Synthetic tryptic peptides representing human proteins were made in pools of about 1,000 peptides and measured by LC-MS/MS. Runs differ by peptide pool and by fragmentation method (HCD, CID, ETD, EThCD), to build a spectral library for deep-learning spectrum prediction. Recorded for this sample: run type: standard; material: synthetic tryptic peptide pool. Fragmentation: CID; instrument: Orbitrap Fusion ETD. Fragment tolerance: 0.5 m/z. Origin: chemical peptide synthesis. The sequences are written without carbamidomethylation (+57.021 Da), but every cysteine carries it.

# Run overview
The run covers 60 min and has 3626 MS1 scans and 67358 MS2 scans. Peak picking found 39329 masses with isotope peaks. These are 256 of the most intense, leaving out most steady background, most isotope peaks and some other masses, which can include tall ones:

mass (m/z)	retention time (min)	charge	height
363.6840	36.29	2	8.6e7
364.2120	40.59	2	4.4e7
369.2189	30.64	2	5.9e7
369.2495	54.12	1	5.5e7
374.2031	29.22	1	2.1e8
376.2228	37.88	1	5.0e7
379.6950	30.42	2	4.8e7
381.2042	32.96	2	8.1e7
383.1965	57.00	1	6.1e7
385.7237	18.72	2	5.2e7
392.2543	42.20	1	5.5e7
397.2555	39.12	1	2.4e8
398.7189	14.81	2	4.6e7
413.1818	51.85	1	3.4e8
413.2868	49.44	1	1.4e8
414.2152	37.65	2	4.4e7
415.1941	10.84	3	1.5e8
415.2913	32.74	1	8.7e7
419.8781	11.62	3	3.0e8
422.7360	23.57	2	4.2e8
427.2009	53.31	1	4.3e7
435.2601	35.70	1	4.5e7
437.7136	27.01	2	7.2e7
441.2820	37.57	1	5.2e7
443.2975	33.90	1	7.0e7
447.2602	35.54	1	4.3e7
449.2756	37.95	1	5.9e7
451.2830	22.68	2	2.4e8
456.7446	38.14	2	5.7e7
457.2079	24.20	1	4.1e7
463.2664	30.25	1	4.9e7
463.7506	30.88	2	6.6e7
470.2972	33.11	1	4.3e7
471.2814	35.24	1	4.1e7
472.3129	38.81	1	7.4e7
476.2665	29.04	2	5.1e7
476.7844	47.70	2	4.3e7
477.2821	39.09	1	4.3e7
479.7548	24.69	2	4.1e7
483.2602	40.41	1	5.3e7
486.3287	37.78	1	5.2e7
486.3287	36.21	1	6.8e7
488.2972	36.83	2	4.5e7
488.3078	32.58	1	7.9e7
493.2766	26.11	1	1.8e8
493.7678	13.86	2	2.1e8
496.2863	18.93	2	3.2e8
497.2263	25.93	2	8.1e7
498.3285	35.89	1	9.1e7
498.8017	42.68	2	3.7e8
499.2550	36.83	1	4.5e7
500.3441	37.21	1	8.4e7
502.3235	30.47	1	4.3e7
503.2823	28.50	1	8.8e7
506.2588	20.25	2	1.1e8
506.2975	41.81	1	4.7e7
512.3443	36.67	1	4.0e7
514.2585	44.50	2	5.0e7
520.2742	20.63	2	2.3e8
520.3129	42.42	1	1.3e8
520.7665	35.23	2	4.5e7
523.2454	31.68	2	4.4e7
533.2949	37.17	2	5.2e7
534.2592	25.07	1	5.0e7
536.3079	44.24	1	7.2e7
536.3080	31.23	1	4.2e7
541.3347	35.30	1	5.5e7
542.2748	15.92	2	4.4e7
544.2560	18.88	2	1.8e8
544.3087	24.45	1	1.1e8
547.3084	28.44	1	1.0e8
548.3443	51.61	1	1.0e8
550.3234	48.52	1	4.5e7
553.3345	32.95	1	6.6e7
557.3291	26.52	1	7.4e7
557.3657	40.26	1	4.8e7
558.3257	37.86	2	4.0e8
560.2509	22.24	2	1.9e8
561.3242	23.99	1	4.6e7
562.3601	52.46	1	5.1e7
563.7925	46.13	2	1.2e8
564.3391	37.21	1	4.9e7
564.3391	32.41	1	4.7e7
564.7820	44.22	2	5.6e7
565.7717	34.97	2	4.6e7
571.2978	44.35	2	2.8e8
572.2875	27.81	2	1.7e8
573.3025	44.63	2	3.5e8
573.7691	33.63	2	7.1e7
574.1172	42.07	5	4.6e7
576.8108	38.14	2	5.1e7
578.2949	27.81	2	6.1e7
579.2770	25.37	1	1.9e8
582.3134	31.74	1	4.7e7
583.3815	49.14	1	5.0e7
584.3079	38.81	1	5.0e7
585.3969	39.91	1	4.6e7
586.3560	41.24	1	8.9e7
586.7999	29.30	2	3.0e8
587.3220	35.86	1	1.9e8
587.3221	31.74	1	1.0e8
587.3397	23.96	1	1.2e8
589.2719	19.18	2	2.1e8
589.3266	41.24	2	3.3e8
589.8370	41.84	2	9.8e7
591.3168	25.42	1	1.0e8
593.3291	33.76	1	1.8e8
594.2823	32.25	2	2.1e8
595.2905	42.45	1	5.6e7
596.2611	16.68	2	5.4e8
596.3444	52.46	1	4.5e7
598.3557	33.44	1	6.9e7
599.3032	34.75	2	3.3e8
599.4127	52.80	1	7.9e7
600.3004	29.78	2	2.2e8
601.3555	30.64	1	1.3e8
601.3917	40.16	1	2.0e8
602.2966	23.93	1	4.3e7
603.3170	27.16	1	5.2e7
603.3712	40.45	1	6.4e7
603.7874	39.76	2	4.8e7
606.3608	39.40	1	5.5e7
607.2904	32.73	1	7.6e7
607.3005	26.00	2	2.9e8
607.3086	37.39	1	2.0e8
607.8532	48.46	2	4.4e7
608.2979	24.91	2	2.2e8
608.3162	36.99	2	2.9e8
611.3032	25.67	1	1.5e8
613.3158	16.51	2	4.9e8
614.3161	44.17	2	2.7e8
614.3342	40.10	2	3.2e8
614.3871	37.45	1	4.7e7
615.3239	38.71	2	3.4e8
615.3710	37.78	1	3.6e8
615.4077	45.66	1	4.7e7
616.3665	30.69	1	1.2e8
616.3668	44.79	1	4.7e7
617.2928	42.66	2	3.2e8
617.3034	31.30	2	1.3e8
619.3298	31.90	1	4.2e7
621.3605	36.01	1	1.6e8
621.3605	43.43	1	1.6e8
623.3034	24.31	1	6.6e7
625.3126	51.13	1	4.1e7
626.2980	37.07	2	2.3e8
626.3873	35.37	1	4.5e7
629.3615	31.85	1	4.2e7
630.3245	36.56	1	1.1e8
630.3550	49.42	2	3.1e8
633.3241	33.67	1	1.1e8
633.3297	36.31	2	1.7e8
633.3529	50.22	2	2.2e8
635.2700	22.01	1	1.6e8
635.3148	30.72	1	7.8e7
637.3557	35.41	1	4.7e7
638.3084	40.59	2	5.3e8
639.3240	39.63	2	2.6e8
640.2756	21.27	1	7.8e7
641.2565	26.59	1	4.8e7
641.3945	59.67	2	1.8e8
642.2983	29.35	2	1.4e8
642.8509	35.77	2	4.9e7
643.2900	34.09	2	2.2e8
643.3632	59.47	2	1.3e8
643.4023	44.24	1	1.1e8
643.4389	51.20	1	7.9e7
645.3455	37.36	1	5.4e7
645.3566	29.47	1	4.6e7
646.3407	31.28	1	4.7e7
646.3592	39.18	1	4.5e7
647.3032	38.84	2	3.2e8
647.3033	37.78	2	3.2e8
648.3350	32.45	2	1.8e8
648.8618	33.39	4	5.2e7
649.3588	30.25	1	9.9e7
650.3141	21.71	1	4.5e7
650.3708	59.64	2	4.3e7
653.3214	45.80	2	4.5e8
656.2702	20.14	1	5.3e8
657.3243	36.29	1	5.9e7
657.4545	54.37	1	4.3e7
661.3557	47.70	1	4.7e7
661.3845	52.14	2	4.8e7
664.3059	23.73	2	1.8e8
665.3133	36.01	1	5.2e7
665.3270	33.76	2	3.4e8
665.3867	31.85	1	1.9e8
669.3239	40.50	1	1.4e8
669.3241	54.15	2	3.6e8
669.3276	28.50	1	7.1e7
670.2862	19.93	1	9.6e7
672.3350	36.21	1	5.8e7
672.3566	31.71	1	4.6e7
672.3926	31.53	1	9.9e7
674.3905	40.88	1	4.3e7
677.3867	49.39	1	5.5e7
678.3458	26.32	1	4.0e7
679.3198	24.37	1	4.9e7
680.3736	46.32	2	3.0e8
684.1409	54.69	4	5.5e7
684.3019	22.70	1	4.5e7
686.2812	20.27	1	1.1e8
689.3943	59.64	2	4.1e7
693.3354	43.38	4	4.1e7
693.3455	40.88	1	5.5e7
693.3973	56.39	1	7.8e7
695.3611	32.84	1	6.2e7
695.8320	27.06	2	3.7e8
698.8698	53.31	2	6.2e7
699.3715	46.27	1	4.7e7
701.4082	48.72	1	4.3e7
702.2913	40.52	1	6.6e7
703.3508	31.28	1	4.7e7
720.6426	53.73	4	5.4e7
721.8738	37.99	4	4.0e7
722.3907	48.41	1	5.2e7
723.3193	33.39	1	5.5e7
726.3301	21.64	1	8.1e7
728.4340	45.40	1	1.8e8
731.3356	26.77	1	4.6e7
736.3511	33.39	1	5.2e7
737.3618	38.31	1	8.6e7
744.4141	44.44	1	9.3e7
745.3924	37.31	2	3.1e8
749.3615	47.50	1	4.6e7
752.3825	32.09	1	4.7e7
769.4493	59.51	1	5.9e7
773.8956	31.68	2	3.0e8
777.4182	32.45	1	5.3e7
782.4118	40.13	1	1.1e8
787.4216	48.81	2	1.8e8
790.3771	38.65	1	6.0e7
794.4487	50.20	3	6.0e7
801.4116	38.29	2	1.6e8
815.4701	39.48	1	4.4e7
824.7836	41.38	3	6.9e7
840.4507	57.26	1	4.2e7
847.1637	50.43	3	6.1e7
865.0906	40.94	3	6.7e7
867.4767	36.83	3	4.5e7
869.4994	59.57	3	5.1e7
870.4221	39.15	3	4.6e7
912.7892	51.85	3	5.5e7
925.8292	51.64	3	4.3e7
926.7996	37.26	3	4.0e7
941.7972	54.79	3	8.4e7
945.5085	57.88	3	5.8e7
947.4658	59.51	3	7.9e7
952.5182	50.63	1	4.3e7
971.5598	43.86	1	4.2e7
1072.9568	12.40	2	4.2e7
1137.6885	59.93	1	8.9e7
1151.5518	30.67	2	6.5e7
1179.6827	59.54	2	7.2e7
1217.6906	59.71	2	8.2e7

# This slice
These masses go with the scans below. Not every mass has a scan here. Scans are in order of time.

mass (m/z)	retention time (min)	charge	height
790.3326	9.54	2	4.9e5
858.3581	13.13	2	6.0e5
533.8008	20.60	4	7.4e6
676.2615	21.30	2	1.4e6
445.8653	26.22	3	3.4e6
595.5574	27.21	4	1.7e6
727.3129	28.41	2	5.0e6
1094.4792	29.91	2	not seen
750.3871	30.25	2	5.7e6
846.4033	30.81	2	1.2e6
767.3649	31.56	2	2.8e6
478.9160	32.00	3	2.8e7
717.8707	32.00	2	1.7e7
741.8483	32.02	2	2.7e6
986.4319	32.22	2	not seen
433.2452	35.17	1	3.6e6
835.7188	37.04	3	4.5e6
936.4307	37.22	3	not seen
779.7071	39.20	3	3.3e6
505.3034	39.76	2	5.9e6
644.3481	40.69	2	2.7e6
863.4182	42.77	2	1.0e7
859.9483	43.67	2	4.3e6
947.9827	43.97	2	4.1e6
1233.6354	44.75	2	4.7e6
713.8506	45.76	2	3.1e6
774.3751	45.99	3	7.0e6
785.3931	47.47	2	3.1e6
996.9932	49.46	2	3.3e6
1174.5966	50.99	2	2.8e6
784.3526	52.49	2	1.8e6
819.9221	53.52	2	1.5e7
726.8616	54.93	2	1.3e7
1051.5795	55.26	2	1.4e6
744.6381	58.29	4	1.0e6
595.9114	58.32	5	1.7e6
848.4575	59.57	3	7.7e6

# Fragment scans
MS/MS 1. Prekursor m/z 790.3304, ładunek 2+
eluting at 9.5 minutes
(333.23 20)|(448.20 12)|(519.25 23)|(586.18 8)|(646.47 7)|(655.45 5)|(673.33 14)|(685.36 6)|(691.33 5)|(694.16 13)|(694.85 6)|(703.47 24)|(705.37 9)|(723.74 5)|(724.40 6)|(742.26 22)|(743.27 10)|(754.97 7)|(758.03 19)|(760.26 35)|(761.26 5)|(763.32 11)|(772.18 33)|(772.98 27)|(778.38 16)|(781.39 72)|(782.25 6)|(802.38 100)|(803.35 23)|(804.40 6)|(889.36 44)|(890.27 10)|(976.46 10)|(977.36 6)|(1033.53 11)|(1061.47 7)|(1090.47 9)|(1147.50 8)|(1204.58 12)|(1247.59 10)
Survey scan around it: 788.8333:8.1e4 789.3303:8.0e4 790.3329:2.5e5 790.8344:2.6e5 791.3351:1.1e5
Peak annotations: nothing assigned
Sequence: none found

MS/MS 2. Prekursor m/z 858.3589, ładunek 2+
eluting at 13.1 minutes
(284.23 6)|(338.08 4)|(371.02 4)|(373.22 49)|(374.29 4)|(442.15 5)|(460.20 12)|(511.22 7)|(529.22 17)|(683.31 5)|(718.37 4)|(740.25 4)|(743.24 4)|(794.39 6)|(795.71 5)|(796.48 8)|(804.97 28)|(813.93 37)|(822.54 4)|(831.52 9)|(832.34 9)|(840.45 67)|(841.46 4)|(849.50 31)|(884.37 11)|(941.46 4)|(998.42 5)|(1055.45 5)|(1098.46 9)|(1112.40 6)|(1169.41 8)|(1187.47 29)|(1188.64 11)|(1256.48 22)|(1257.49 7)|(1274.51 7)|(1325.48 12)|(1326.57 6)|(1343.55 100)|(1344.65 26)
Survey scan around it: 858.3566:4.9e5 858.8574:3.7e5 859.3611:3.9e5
Peak annotations:
y4: 373.22
y5 +S: 460.20
y9: 718.37
y11 +GG: 832.34
y16: 1187.47
y17 +S: 1274.51
b5: 529.22
b7 +PG: 683.31
b8 +G: 740.25
b10 +GS: 884.37
b11 +G: 941.46
b12 +G: 998.42
b13 +G: 1055.45
b14 +G: 1112.40
b15 +G: 1169.41
b16 +S: 1256.48
b17 +S: 1343.55
b3-NH3: 338.08
b5-H2O: 511.22
b17-H2O: 1325.48
precursor-H2O++: 849.50
y4 isotope: 374.29
y16 isotope: 1188.64
b16 isotope: 1257.49
b17 isotope: 1344.65
Sequence: QPESSPGGGSGGGGGSSPGEA, probability 99%

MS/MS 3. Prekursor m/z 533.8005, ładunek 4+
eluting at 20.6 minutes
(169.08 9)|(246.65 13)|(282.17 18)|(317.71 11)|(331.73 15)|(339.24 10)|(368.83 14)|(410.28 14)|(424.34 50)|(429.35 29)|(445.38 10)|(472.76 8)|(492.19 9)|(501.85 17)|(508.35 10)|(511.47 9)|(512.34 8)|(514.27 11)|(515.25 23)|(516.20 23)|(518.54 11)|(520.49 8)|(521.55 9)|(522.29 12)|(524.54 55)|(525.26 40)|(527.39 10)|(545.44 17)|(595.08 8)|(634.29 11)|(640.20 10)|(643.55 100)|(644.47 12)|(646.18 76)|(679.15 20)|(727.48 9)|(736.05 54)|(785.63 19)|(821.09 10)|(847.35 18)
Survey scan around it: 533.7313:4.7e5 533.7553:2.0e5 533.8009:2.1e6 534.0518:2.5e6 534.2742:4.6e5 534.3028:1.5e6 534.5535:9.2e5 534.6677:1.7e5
Peak annotations:
y4: 445.38
y10++: 501.85
y11++ +S: 545.44
y12++ +V: 595.08
y13++ +P: 643.55
y15++ +GQ: 736.05
y16++ +V: 785.63
y17++ +A: 821.09
y20+++ +ASH: 646.18
y21+++ +V: 679.15
b5: 492.19
b5++: 246.65
b6++ +A: 282.17
b7++ +V: 331.73
b9 +GQ: 847.35
b9++: 424.34
b10++ +P: 472.76
b11++ +V: 522.29
a2: 169.08
Sequence: PVASHAVGQPVSTGGQTLVAKK, probability 99%

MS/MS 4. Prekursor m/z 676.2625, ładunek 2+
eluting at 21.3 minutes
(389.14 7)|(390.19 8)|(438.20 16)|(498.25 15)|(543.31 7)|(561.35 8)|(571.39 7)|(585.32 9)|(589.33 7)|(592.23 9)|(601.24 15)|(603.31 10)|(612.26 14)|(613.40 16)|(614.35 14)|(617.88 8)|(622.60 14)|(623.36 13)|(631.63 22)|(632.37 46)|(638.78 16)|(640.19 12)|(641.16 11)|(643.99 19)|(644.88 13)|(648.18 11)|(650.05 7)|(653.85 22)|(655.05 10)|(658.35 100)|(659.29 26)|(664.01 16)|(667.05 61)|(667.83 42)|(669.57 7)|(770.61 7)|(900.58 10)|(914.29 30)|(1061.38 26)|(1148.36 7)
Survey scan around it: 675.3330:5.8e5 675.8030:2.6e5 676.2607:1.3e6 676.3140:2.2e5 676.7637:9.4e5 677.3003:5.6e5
Peak annotations:
y4: 438.20
b3 +CND: 390.19
b7: 914.29
b8 +F: 1061.38
b9 +S: 1148.36
precursor-H2O++: 667.05
Sequence: CNDCHQVFSNA, probability 99%

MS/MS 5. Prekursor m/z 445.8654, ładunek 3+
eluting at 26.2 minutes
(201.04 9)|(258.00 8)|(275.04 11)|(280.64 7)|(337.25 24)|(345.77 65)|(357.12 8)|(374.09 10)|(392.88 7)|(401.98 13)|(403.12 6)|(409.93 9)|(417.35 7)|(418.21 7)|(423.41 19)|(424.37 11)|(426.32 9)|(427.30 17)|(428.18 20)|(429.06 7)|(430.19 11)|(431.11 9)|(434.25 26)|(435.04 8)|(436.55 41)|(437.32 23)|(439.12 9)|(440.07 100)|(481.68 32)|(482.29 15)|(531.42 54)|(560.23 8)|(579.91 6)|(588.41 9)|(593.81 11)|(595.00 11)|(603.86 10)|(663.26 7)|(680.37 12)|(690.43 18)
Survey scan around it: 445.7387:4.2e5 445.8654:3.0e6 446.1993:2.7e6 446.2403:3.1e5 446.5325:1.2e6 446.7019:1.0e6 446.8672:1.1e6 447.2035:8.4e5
Peak annotations:
y4: 560.23
y4++: 280.64
y5++ +L: 337.25
y6++ +E: 401.98
y7++ +C: 481.68
y8++ +V: 531.42
y9++ +N: 588.41
b2 +CN: 275.04
b3 +V: 374.09
b5 +CE: 663.26
b9++: 595.00
b3-NH3: 357.12
precursor-H2O+++: 440.07
Sequence: CNVCELHFKE, probability 99%

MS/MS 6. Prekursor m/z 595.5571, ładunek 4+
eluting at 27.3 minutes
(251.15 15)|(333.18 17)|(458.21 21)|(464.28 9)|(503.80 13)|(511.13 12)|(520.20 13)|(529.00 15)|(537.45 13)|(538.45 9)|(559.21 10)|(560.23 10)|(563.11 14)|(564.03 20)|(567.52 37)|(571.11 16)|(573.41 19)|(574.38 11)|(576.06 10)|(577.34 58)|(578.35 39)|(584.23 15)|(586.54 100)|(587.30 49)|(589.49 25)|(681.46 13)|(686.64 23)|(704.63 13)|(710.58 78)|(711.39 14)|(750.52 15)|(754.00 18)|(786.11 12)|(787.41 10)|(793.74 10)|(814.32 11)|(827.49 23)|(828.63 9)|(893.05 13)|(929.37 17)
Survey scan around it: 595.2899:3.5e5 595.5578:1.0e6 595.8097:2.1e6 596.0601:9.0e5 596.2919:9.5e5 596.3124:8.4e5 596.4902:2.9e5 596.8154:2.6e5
Peak annotations:
y4: 458.21
y14++: 750.52
y21+++: 710.58
b2 +IH: 251.15
y5-H2O: 577.34
b17-H2O++: 827.49
Sequence: IHAGGCANVVDHQGASPLHLAVR, probability 90%

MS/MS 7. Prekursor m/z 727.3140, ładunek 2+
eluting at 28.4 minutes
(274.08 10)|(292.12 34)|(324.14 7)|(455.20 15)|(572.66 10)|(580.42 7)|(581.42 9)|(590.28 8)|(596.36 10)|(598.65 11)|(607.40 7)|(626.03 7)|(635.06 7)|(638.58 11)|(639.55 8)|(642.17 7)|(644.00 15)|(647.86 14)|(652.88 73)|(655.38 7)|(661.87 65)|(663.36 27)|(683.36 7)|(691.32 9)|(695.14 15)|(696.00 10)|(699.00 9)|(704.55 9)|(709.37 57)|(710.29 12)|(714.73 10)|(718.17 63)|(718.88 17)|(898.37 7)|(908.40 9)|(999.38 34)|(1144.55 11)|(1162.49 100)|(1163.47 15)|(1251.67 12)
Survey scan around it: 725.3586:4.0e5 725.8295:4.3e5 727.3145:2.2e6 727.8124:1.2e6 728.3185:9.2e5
Peak annotations:
y2 +CL: 292.12
y3 +Y: 455.20
y7: 908.40
y9++ +CQ: 598.65
y10++ +L: 655.38
y11++ +S: 699.00
b8: 898.37
b9 +T: 999.38
b10 +Y: 1162.49
b11++ +C: 661.87
y2-H2O: 274.08
b10-H2O: 1144.55
precursor-H2O++: 718.17
b10 isotope: 1163.47
Sequence: GSLCQSHQTYCL, probability 98%

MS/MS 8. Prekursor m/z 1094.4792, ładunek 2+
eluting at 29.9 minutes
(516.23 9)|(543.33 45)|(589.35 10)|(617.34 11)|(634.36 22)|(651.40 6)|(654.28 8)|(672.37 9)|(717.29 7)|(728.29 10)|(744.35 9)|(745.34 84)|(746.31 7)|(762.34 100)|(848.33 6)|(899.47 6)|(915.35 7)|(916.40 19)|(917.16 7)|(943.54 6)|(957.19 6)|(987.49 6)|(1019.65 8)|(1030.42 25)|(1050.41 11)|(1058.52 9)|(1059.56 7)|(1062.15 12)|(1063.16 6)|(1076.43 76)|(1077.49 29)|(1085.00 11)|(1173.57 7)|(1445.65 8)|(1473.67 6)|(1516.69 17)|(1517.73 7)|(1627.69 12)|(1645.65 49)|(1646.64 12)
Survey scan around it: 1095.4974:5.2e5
Peak annotations:
y6: 672.37
y9 +EAA: 943.54
y11 +TE: 1173.57
y14 +DGQ: 1473.67
b14: 1445.65
b15 +A: 1516.69
y6-H2O: 654.28
b16-H2O: 1627.69
a10: 987.49
y5 or b5: 543.33
y16 or b16: 1645.65
b15 isotope: 1517.73
Sequence: LEDGQTADGQTEEAAEPGEQL, probability 90%

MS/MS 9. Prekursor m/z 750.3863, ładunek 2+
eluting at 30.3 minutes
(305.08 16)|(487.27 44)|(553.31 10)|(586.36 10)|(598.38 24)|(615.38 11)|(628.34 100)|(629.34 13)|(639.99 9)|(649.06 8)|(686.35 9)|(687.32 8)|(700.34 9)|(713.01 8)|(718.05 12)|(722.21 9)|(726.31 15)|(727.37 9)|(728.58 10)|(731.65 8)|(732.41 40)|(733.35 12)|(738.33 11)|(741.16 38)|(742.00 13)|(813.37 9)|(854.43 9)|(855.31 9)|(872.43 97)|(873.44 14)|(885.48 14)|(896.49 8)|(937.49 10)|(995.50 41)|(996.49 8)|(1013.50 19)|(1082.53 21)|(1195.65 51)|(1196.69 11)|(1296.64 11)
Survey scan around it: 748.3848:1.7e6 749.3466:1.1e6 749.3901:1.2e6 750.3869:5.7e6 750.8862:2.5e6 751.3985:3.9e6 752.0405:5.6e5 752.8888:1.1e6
Peak annotations:
y3 +TQG: 305.08
y6 +PII: 628.34
y8 +EQ: 885.48
b6: 615.38
b8 +EQ: 872.43
b10 +PI: 1082.53
b11 +I: 1195.65
b12 +T: 1296.64
b13++ +Q: 713.01
y7-H2O: 738.33
b6-NH3: 598.38
b7-H2O: 726.31
b8-H2O: 854.43
b8-NH3: 855.31
precursor-H2O++: 741.16
y6 isotope: 629.34
b8 isotope: 873.44
b11 isotope: 1196.69
Sequence: QTASQVEQPIITQG, probability 85%; else QTASVQEQPIITQG, probability 5%
Two adjacent residues could be the other way round.

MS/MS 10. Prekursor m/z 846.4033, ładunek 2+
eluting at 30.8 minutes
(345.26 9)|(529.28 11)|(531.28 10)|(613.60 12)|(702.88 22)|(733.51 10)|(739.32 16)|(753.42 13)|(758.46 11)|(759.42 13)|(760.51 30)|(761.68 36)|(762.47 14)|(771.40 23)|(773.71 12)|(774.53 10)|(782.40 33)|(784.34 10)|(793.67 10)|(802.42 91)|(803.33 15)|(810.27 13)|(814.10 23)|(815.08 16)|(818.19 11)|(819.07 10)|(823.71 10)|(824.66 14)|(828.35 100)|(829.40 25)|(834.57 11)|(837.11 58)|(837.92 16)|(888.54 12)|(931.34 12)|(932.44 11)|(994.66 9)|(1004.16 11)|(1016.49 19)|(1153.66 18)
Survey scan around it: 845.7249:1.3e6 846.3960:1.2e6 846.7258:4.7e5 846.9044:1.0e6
Peak annotations:
y3 +TPK: 345.26
y5 +SV: 531.28
y7 +NL: 758.46
y9 +EE: 1016.49
y15++: 818.19
precursor-H2O++: 837.11
Sequence: GTDSSDIEENLSVTPK, probability 50%; else other, probability 50%

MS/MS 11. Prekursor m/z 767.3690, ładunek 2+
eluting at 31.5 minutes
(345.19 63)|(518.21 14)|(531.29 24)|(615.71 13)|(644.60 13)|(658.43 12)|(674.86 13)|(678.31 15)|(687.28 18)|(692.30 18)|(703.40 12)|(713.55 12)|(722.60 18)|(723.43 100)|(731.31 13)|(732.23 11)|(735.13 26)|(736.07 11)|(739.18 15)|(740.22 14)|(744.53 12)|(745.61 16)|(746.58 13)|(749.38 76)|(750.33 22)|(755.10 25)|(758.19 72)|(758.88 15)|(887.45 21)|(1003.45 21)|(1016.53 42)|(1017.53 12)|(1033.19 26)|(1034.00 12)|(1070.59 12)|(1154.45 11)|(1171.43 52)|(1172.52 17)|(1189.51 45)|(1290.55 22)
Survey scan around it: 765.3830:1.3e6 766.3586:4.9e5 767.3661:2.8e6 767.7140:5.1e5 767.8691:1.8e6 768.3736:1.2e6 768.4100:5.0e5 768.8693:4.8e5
Peak annotations:
y3 +TPK: 345.19
y5 +SV: 531.29
y8 +ENL: 887.45
y9 +E: 1016.53
b5: 518.21
b9: 1003.45
b11 +SV: 1189.51
b12 +T: 1290.55
b11-H2O: 1171.43
precursor-H2O++: 758.19
y9 isotope: 1017.53
Sequence: DSSDIEENLSVTPK, probability 99%

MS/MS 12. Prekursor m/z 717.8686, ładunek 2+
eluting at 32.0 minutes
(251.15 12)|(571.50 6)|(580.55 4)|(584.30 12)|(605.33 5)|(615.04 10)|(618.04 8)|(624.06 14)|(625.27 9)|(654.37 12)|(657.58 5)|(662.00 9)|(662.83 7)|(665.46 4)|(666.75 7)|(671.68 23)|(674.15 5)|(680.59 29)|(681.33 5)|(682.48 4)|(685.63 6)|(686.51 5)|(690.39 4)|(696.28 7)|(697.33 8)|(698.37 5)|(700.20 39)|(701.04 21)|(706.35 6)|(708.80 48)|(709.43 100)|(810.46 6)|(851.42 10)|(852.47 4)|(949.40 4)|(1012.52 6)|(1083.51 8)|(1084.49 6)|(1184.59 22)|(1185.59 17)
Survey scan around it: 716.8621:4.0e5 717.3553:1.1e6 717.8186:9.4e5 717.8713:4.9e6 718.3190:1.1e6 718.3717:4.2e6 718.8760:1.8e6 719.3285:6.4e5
Peak annotations:
y6: 584.30
y7 +L: 697.33
y8 +L: 810.46
y10 +SD: 1012.52
y11 +A: 1083.51
y12 +T: 1184.59
b2 +LH: 251.15
b6: 625.27
b8 +LL: 851.42
b12++: 624.06
b13++ +L: 680.59
precursor-H2O++: 708.80
b8 isotope: 852.47
y11 isotope: 1084.49
y12 isotope: 1185.59
Sequence: LHTASDLLGNHSLG, probability 99%

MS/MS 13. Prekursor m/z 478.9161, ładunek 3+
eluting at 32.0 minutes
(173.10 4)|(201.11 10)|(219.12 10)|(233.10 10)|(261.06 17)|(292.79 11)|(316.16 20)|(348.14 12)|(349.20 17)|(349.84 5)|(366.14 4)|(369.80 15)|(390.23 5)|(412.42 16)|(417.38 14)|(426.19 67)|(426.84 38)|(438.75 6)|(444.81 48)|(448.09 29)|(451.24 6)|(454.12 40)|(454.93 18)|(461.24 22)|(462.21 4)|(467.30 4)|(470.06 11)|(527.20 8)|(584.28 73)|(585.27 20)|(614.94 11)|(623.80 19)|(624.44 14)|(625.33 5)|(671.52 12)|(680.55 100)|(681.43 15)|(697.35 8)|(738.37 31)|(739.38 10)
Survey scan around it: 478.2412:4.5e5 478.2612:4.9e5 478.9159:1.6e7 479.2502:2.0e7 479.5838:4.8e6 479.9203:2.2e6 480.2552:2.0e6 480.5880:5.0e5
Same neutral mass as scan 12, in a different charge state and at about the same time. Recurring here: that scan's b12++, b13++, y6 and y7.
Peak annotations:
y5: 527.20
y6 +G: 584.28
y6++: 292.79
y7 +L: 697.35
y7++: 349.20
b7: 738.37
b7++: 369.80
b8++ +L: 426.19
b12++: 623.80
b13++ +L: 680.55
b13+++: 454.12
b2-H2O: 233.10
b8-H2O++: 417.38
b12-H2O++: 614.94
b13-H2O++: 671.52
y6 isotope: 585.27
b7 isotope: 739.38
Sequence: LHTASDLLGNHSLG, probability 90%

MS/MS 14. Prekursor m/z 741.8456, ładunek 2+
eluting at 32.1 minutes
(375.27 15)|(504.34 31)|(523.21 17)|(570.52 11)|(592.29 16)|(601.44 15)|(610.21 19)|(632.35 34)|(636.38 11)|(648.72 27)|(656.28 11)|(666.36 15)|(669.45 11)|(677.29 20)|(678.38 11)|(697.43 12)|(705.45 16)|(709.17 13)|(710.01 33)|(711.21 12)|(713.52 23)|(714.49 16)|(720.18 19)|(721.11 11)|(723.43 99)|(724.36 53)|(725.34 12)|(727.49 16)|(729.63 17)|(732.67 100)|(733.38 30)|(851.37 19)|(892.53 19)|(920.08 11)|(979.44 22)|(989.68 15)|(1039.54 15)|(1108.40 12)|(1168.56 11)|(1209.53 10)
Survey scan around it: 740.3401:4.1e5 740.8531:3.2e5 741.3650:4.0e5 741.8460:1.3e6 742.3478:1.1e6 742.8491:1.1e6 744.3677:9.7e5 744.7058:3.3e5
Peak annotations:
y3 +TVR: 375.27
y4 +E: 504.34
y5 +Q: 632.35
y7 +FL: 892.53
y8 +M[Oxidation]: 1039.54
y9 +E: 1168.56
y11++ +EQ: 713.52
b7: 851.37
b8 +Q: 979.44
b9 +E: 1108.40
b10 +T: 1209.53
precursor-H2O++: 732.67
Sequence: GEQEM[Oxidation]FLQETVR, probability 99%

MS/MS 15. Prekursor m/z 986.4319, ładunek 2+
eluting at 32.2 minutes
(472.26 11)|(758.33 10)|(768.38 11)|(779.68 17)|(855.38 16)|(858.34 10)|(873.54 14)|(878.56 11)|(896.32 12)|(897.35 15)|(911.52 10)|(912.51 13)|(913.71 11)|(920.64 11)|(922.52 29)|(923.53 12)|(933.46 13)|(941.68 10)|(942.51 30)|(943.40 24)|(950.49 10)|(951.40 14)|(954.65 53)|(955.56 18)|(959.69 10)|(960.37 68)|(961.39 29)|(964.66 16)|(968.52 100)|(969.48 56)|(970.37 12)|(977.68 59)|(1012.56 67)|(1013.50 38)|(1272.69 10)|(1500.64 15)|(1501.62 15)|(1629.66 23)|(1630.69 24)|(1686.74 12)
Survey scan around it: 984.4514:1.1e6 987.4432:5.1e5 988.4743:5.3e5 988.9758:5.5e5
Peak annotations:
y5: 472.26
y10: 1012.56
b9: 960.37
b14: 1500.64
b15 +E: 1629.66
b16 +G: 1686.74
y9-H2O: 897.35
precursor-H2O++: 977.68
b9 isotope: 961.39
y10 isotope: 1013.50
b14 isotope: 1501.62
Sequence: GHM[Oxidation]DLSSSEPSQDIEGPGL, probability 90%

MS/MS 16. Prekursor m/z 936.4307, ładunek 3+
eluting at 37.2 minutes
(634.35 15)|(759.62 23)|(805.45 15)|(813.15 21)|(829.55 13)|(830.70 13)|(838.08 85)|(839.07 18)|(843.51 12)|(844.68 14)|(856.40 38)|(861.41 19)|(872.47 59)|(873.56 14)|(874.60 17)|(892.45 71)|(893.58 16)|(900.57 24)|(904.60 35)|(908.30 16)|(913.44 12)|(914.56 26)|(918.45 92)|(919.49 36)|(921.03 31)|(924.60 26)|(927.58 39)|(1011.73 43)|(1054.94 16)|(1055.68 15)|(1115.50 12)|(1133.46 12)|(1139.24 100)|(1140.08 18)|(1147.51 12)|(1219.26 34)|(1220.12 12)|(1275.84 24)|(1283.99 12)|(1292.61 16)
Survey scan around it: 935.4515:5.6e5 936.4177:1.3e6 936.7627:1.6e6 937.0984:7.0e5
Peak annotations:
y10: 1147.51
y15++: 838.08
y18++ +YPS: 1011.73
y19++ +S: 1054.94
y21++ +PA: 1139.24
y22++ +C: 1219.26
y22+++: 813.15
y23++ +I: 1275.84
b10: 1133.46
b16++: 904.60
b10-H2O: 1115.50
Sequence: QEICPASYPSPPGYIFDNTNSQGHK, probability 90%

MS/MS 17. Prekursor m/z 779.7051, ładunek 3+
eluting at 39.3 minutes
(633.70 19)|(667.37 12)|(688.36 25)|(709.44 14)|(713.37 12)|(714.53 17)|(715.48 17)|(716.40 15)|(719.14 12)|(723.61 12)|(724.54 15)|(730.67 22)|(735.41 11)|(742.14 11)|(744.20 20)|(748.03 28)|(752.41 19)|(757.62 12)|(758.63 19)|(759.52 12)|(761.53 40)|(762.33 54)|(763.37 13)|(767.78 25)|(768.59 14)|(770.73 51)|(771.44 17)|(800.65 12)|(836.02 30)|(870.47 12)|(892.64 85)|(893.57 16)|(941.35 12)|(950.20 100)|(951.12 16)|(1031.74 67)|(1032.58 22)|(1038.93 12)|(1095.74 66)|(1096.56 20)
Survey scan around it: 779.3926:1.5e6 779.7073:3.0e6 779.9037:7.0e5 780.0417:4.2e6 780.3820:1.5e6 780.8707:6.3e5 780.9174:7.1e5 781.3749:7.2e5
Peak annotations:
y5: 667.37
y13++: 757.62
b14++: 800.65
b15++ +A: 836.02
b16++ +L: 892.64
b17++ +D: 950.20
b18++ +Y: 1031.74
b19++ +Q: 1095.74
Sequence: LHIDM[Oxidation]TPFLKESGNALDYQE, probability 90%

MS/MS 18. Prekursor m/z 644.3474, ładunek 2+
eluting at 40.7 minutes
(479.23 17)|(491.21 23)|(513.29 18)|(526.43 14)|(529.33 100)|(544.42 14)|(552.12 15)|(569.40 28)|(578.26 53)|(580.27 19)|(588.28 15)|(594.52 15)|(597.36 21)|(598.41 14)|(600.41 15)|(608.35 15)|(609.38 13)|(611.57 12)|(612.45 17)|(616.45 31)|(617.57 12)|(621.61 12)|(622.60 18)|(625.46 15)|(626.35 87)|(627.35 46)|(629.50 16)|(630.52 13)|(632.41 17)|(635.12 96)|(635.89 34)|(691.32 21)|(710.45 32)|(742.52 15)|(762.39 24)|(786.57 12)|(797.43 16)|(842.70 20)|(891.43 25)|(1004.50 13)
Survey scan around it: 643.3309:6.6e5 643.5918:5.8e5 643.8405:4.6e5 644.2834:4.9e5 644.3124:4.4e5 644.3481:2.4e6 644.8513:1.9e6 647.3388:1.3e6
Peak annotations:
y4: 491.21
y5 +S: 578.26
y6 +L: 691.32
y7 +A: 762.39
y8 +E: 891.43
y9 +L: 1004.50
b5: 526.43
b6 +A: 597.36
b7 +L: 710.45
b8 +S: 797.43
a6: 569.40
precursor-H2O++: 635.12
Sequence: LAVLEALSDSNR, probability 99%

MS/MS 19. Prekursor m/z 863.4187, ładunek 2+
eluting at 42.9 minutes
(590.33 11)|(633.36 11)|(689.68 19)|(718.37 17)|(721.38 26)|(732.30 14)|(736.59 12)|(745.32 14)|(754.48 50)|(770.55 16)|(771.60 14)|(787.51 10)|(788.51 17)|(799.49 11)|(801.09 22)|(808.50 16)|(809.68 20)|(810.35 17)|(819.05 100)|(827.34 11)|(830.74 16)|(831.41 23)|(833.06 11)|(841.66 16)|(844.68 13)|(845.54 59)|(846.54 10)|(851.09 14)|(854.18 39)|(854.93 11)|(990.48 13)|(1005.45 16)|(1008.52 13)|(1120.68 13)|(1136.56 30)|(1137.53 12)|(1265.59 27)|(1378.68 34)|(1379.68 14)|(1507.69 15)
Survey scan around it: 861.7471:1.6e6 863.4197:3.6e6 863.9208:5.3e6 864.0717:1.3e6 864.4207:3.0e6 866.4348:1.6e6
Peak annotations:
y5: 590.33
y6 +Q: 718.37
y7 +L: 831.41
y9 +SS: 1005.45
b6: 721.38
b7 +S: 808.50
b9 +SL: 1008.52
b10 +Q: 1136.56
b11 +E: 1265.59
b11++: 633.36
b12 +L: 1378.68
b13 +E: 1507.69
b13++: 754.48
b14++ +E: 819.05
b9-H2O: 990.48
precursor-H2O++: 854.18
b10 isotope: 1137.53
b12 isotope: 1379.68
Sequence: DVQHLQSSLQELEEA, probability 99%

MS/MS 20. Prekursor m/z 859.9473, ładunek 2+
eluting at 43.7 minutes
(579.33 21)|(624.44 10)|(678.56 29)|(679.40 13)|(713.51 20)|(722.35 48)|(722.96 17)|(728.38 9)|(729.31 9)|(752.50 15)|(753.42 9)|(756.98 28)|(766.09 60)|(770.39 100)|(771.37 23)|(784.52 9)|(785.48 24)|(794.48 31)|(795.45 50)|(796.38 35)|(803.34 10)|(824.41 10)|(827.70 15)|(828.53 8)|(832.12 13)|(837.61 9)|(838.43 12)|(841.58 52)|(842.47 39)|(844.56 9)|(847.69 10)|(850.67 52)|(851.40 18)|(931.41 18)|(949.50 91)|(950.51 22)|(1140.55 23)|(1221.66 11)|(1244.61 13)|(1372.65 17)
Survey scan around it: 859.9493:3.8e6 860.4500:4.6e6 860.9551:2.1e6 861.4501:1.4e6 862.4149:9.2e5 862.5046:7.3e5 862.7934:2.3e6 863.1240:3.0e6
Peak annotations:
y8: 770.39
y11 +PWS: 1140.55
y14++ +LLH: 752.50
b6: 579.33
b9 +PWS: 949.50
b12 +PPT: 1244.61
b13 +Q: 1372.65
b14++ +A: 722.35
b15++ +S: 766.09
b16++ +G: 794.48
b9-H2O: 931.41
precursor-H2O++: 850.67
y8 isotope: 771.37
b9 isotope: 950.51
Sequence: GASLLHPWSPPTQASGL, probability 99%

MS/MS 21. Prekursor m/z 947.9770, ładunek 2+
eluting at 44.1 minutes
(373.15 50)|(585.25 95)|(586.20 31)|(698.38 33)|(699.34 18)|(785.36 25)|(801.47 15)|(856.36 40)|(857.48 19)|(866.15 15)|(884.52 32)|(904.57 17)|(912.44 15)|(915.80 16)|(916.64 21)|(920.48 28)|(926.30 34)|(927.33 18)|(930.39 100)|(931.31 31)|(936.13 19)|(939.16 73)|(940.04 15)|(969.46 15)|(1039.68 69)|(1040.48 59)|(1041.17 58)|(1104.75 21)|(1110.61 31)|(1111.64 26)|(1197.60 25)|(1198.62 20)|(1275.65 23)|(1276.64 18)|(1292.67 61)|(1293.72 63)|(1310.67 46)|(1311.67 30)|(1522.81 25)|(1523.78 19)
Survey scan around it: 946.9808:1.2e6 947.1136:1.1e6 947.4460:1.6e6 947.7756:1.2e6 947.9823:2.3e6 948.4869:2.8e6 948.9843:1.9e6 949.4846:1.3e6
Peak annotations:
y3 +PQE: 373.15
y5 +PD: 585.25
y6 +L: 698.38
y7 +S: 785.36
y8 +A: 856.36
y9 +I: 969.46
b9: 1039.68
b10 +A: 1110.61
b11 +S: 1197.60
b12 +L: 1310.67
b14 +PD: 1522.81
b12-H2O: 1292.67
b12-NH3: 1293.72
precursor-H2O++: 939.16
y5 isotope: 586.20
y6 isotope: 699.34
y8 isotope: 857.48
b10 isotope: 1111.64
b11 isotope: 1198.62
b12 isotope: 1311.67
b14 isotope: 1523.78
Sequence: QAEIAHLYIASLPDPQE, probability 90%

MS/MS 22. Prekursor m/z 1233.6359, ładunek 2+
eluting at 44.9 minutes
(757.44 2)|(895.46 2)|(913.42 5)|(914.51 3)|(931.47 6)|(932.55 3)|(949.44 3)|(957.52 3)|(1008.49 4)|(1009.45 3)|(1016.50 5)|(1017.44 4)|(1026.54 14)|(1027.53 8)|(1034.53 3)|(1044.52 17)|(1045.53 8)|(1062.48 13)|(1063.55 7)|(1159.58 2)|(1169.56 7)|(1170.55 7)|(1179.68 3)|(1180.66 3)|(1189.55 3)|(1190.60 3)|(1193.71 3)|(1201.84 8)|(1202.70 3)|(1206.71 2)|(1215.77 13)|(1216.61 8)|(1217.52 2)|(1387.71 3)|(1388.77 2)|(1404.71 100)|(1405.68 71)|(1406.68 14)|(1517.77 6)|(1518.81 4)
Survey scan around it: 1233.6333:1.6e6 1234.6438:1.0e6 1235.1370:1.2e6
Peak annotations:
y9: 1016.50
y10 +Y: 1179.68
y12 +PQ: 1404.71
y13 +I: 1517.77
b9: 949.44
b10 +I: 1062.48
b11 +P: 1159.58
y7-NH3: 757.44
y12-NH3: 1387.71
b9-H2O: 931.47
b10-H2O: 1044.52
a10: 1034.53
b9-H2O isotope: 932.55
y9 isotope: 1017.44
b10-H2O isotope: 1045.53
b10 isotope: 1063.55
y10 isotope: 1180.66
y12-NH3 isotope: 1388.77
y12 isotope: 1405.68
y13 isotope: 1518.81
Sequence: SSLTLSSCLIPQYNQEASVLQK, probability 90%

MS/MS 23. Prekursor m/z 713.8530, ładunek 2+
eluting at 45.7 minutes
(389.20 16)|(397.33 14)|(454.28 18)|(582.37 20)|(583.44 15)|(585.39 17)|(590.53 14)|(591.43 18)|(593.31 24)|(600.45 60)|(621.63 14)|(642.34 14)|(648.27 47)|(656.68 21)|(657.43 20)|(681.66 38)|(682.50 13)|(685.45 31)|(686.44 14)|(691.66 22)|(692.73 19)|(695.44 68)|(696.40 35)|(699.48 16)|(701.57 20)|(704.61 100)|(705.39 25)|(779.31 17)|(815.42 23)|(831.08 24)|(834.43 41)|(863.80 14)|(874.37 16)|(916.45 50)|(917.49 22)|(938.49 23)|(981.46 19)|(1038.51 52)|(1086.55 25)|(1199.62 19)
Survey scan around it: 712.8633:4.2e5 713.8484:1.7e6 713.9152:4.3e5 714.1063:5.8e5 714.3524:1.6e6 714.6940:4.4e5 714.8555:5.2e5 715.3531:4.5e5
Peak annotations:
y5: 454.28
y6 +H: 591.43
y7 +G: 648.27
y8 +W: 834.43
y9 +F: 981.46
y10 +G: 1038.51
b4: 389.20
b6 +GF: 593.31
b7 +W: 779.31
precursor-H2O++: 704.61
Sequence: M[Oxidation]AGLGFWGHPAGPL, probability 90%

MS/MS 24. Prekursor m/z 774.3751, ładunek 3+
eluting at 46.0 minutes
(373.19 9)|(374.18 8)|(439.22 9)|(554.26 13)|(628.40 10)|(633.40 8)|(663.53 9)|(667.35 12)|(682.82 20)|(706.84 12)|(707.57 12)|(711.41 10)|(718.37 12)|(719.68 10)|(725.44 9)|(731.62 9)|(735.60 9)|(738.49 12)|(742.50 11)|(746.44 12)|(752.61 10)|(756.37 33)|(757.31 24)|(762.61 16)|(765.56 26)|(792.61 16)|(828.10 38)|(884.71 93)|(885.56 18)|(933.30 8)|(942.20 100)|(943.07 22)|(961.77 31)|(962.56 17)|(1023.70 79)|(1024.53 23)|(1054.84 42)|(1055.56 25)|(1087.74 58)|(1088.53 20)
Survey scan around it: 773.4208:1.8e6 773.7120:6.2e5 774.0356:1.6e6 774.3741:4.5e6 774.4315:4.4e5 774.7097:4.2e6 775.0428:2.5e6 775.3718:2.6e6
Compared with scan 17, this peptide measures about 15.99 Da lighter. Recurring here: that scan's y5. Moved by the same mass, divided by the ion's charge: that scan's b14++ to 792.61, b15++ to 828.10, b16++ to 884.71, b17++ to 942.20, b18++ to 1023.70.
Peak annotations:
y3 +YQE: 439.22
y4 +D: 554.26
y5 +L: 667.35
y6 +A: 738.49
b6: 711.41
b11++: 663.53
b12++ +S: 706.84
b13++ +G: 735.60
b14++ +N: 792.61
b15++ +A: 828.10
b16++ +L: 884.71
b17++ +D: 942.20
b18++ +Y: 1023.70
b18+++: 682.82
b19++ +Q: 1087.74
Sequence: LHIDMTPFLKESGNALDYQE, probability 99%

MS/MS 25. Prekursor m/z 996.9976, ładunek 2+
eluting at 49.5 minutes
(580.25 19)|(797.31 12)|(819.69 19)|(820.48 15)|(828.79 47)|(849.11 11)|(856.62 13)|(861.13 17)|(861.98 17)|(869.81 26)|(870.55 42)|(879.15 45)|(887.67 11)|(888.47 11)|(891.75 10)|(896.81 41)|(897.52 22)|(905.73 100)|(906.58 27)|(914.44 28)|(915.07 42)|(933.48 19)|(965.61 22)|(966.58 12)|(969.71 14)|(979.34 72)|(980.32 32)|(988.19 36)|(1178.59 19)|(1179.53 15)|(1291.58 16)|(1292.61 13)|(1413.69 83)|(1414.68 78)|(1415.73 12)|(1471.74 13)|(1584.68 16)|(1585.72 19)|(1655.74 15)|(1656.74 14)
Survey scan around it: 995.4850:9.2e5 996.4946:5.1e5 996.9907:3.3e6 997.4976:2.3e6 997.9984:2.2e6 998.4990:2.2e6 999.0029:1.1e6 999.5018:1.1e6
Peak annotations:
y6: 580.25
y9 +HYV: 979.34
y11 +AQ: 1178.59
y12 +L: 1291.58
b12: 1413.69
b14 +GN: 1584.68
b15 +A: 1655.74
b16++ +T: 879.15
b17++ +A: 914.44
b7-H2O: 797.31
precursor-H2O++: 988.19
y9 isotope: 980.32
y11 isotope: 1179.53
y12 isotope: 1292.61
b12 isotope: 1414.68
b14 isotope: 1585.72
b15 isotope: 1656.74
Sequence: ELSSWVLAQHYVGNATAF, probability 90%

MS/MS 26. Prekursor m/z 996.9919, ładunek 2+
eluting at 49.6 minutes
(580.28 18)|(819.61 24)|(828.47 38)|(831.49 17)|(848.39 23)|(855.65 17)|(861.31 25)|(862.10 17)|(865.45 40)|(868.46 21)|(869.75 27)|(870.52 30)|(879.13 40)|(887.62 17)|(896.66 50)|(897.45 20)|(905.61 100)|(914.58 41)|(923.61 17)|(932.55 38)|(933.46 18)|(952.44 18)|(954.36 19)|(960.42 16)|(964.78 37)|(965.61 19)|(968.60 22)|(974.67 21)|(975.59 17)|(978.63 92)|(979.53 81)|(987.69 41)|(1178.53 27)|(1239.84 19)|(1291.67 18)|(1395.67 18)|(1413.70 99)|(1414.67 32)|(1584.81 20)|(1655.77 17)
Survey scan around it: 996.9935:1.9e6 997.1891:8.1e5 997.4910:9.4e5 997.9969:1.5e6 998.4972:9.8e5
Same precursor as scan 25 and at about the same time. Shared peaks include that scan's b12, b14, b15, b16++, b17++, y6, y11 and y12.
Peak annotations:
y6: 580.28
y11: 1178.53
y12 +L: 1291.67
y17++: 932.55
b12: 1413.70
b14 +GN: 1584.81
b15 +A: 1655.77
b15++: 828.47
b16++ +T: 879.13
b17++ +A: 914.58
y17-H2O++: 923.61
b8-H2O: 868.46
b12-H2O: 1395.67
precursor-H2O++: 987.69
b12 isotope: 1414.67
Sequence: ELSSWVLAQHYVGNATAF, probability 99%

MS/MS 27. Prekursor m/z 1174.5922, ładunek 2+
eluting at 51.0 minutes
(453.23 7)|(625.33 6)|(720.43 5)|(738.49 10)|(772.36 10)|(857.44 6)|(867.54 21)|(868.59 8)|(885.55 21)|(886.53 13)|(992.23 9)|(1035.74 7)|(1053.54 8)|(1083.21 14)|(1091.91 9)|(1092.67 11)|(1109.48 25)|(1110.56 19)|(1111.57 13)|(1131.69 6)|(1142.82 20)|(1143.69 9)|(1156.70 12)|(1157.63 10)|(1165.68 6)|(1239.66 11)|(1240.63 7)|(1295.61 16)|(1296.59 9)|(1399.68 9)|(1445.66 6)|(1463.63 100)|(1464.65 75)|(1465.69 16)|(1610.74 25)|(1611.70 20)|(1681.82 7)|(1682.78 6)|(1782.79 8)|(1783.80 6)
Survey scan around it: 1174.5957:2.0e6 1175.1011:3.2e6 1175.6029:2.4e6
Peak annotations:
y10: 1109.48
y12 +GE: 1295.61
y14 +PA: 1463.63
y15 +F: 1610.74
y16 +A: 1681.82
y17 +T: 1782.79
b7: 738.49
b8 +F: 885.55
b10 +PA: 1053.54
b12 +GE: 1239.66
b19++: 992.23
y14-H2O: 1445.66
b7-H2O: 720.43
b8-H2O: 867.54
b11-H2O: 1092.67
b21-H2O++: 1083.21
precursor-H2O++: 1165.68
b8-H2O isotope: 868.59
b8 isotope: 886.53
b12 isotope: 1240.63
y12 isotope: 1296.59
y14 isotope: 1464.65
y15 isotope: 1611.70
y16 isotope: 1682.78
y17 isotope: 1783.80
Sequence: LPILETAFPAGEPHPSPLDSIM[Oxidation], probability 90%

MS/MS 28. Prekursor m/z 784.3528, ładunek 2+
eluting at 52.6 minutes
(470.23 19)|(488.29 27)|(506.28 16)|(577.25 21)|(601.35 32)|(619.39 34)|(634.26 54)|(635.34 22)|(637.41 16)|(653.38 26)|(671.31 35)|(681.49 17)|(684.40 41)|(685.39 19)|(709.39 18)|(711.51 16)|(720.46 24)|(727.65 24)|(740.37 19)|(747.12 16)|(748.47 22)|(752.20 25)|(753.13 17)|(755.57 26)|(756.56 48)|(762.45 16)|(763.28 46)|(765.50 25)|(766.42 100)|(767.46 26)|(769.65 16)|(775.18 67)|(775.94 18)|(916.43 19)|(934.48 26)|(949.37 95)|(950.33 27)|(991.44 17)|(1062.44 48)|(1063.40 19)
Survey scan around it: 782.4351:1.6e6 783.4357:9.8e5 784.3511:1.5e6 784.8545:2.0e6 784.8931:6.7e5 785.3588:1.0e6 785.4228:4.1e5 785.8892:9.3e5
Peak annotations:
y4: 577.25
y5 +G: 634.26
y6 +E: 763.28
y7 +W: 949.37
y8 +I: 1062.44
y11++ +FSA: 684.40
b5: 506.28
b6 +I: 619.39
b8 +WE: 934.48
b9 +G: 991.44
b5-H2O: 488.29
b6-H2O: 601.35
b8-H2O: 916.43
precursor-H2O++: 775.18
y5 isotope: 635.34
y7 isotope: 950.33
y8 isotope: 1063.40
Sequence: SIFSAIWEGNCHF, probability 99%

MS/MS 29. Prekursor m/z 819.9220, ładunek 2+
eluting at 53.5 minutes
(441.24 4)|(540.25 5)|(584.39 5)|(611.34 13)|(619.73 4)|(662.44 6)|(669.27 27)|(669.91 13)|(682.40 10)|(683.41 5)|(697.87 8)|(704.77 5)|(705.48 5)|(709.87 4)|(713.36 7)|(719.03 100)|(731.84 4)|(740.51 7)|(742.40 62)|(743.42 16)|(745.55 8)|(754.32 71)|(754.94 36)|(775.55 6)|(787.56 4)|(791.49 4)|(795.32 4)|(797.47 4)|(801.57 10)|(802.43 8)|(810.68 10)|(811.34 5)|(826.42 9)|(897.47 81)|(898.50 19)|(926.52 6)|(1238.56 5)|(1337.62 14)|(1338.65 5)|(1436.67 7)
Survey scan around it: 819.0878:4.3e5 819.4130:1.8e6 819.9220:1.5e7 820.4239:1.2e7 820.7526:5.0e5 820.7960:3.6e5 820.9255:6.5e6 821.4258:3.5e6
Peak annotations:
y7: 742.40
y9 +LA: 926.52
b5: 584.39
b6 +E: 713.36
b7 +L: 826.42
b8 +A: 897.47
b11 +PDE: 1238.56
b12 +V: 1337.62
b12++: 669.27
b13 +V: 1436.67
b13++: 719.03
b14++ +A: 754.32
b14-H2O++: 745.55
precursor-H2O++: 810.68
y7 isotope: 743.42
b8 isotope: 898.50
b12 isotope: 1338.65
Sequence: HADFLELAPDEVVAL, probability 99%

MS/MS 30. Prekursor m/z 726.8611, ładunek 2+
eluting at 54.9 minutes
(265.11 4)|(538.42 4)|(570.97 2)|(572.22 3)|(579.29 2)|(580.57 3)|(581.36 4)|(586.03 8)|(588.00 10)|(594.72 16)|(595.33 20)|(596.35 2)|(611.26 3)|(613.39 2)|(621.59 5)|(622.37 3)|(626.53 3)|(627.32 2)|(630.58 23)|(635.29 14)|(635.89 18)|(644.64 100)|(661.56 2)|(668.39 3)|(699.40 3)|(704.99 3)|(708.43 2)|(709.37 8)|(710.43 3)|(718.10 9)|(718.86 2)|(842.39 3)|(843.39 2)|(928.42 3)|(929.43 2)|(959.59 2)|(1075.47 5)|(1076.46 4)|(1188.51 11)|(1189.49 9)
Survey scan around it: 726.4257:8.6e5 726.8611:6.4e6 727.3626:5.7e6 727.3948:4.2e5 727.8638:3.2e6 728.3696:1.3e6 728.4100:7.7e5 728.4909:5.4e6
Peak annotations:
y2 +VF: 265.11
y7: 842.39
b6: 611.26
b7 +G: 668.39
b9 +PY: 928.42
b10 +F: 1075.47
b11 +L: 1188.51
b11++: 594.72
b12++ +V: 644.64
b12-H2O++: 635.29
precursor-H2O++: 718.10
y7 isotope: 843.39
b9 isotope: 929.43
b10 isotope: 1076.46
b11 isotope: 1189.49
Sequence: GSHESLGPYFLVF, probability 98%

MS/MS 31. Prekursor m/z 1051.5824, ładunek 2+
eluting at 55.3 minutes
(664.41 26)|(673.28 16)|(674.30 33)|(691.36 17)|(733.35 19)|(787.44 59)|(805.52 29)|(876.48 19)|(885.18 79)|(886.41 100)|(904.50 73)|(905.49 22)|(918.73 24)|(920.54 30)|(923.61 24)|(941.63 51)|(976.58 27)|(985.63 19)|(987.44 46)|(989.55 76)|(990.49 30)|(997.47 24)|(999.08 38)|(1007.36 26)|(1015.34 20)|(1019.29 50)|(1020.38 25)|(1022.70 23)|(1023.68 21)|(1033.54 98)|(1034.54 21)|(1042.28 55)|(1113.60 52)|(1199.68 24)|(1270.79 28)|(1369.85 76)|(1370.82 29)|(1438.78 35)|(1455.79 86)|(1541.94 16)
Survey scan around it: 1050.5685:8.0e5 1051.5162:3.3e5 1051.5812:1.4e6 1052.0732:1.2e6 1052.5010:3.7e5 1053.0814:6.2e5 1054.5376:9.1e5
Peak annotations:
y7: 733.35
y11: 1113.60
y14 +PDL: 1438.78
b6: 664.41
b8 +PD: 876.48
b9 +L: 989.55
b11 +PL: 1199.68
b12 +A: 1270.79
b13 +V: 1369.85
b15 +TA: 1541.94
b17++ +NL: 885.18
b18++ +I: 941.63
b19++ +D: 999.08
precursor-H2O++: 1042.28
b9 isotope: 990.49
b13 isotope: 1370.82
Sequence: VLNHLSPDLPLAVTANLIDS, probability 99%

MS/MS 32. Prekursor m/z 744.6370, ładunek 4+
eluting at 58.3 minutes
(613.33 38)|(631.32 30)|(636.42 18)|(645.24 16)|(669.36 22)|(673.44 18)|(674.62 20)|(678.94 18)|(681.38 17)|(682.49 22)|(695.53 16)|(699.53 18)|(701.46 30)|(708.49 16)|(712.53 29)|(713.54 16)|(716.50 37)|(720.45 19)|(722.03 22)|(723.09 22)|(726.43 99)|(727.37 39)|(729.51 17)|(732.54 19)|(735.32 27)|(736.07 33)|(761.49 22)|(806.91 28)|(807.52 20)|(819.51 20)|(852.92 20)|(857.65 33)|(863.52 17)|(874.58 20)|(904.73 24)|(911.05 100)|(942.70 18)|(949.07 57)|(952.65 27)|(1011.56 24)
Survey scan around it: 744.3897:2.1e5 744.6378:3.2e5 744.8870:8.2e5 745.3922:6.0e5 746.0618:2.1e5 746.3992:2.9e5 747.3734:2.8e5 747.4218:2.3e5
Peak annotations:
y6: 761.49
y7 +I: 874.58
y8 +H: 1011.56
y13++: 806.91
y16++ +SAI: 942.70
y23+++: 911.05
y24+++ +N: 949.07
b12++: 682.49
b15++ +PED: 852.92
b18+++ +FLH: 701.46
y14++ or b22+++: 863.52
Sequence: MNCDALLHHSAIPEDFLHIFLLLQK, probability 99%

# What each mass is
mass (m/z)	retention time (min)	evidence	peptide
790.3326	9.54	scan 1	unassigned
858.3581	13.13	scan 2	QPESSPGGGSGGGGGSSPGEA
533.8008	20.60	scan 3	PVASHAVGQPVSTGGQTLVAKK
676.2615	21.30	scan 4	CNDCHQVFSNA
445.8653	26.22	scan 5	CNVCELHFKE
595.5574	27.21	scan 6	IHAGGCANVVDHQGASPLHLAVR
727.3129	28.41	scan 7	GSLCQSHQTYCL
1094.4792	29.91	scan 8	LEDGQTADGQTEEAAEPGEQL
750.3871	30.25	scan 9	QTASQVEQPIITQG
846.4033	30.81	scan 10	GTDSSDIEENLSVTPK (uncertain)
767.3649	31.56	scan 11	DSSDIEENLSVTPK
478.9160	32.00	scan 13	LHTASDLLGNHSLG
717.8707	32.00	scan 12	LHTASDLLGNHSLG
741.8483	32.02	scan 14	GEQEM[Oxidation]FLQETVR
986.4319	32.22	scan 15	GHM[Oxidation]DLSSSEPSQDIEGPGL
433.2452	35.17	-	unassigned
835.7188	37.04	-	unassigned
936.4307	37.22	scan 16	QEICPASYPSPPGYIFDNTNSQGHK
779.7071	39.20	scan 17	LHIDM[Oxidation]TPFLKESGNALDYQE
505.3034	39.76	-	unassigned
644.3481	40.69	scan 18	LAVLEALSDSNR
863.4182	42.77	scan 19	DVQHLQSSLQELEEA
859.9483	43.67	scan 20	GASLLHPWSPPTQASGL
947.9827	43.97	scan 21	QAEIAHLYIASLPDPQE
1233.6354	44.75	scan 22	SSLTLSSCLIPQYNQEASVLQK
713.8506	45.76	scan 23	M[Oxidation]AGLGFWGHPAGPL
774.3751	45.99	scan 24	LHIDMTPFLKESGNALDYQE
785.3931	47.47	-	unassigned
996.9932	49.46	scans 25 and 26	ELSSWVLAQHYVGNATAF
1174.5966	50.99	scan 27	LPILETAFPAGEPHPSPLDSIM[Oxidation]
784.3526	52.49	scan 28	SIFSAIWEGNCHF
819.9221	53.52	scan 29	HADFLELAPDEVVAL
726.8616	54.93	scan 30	GSHESLGPYFLVF
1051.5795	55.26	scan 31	VLNHLSPDLPLAVTANLIDS
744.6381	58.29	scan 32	MNCDALLHHSAIPEDFLHIFLLLQK
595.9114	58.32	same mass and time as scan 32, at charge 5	MNCDALLHHSAIPEDFLHIFLLLQK
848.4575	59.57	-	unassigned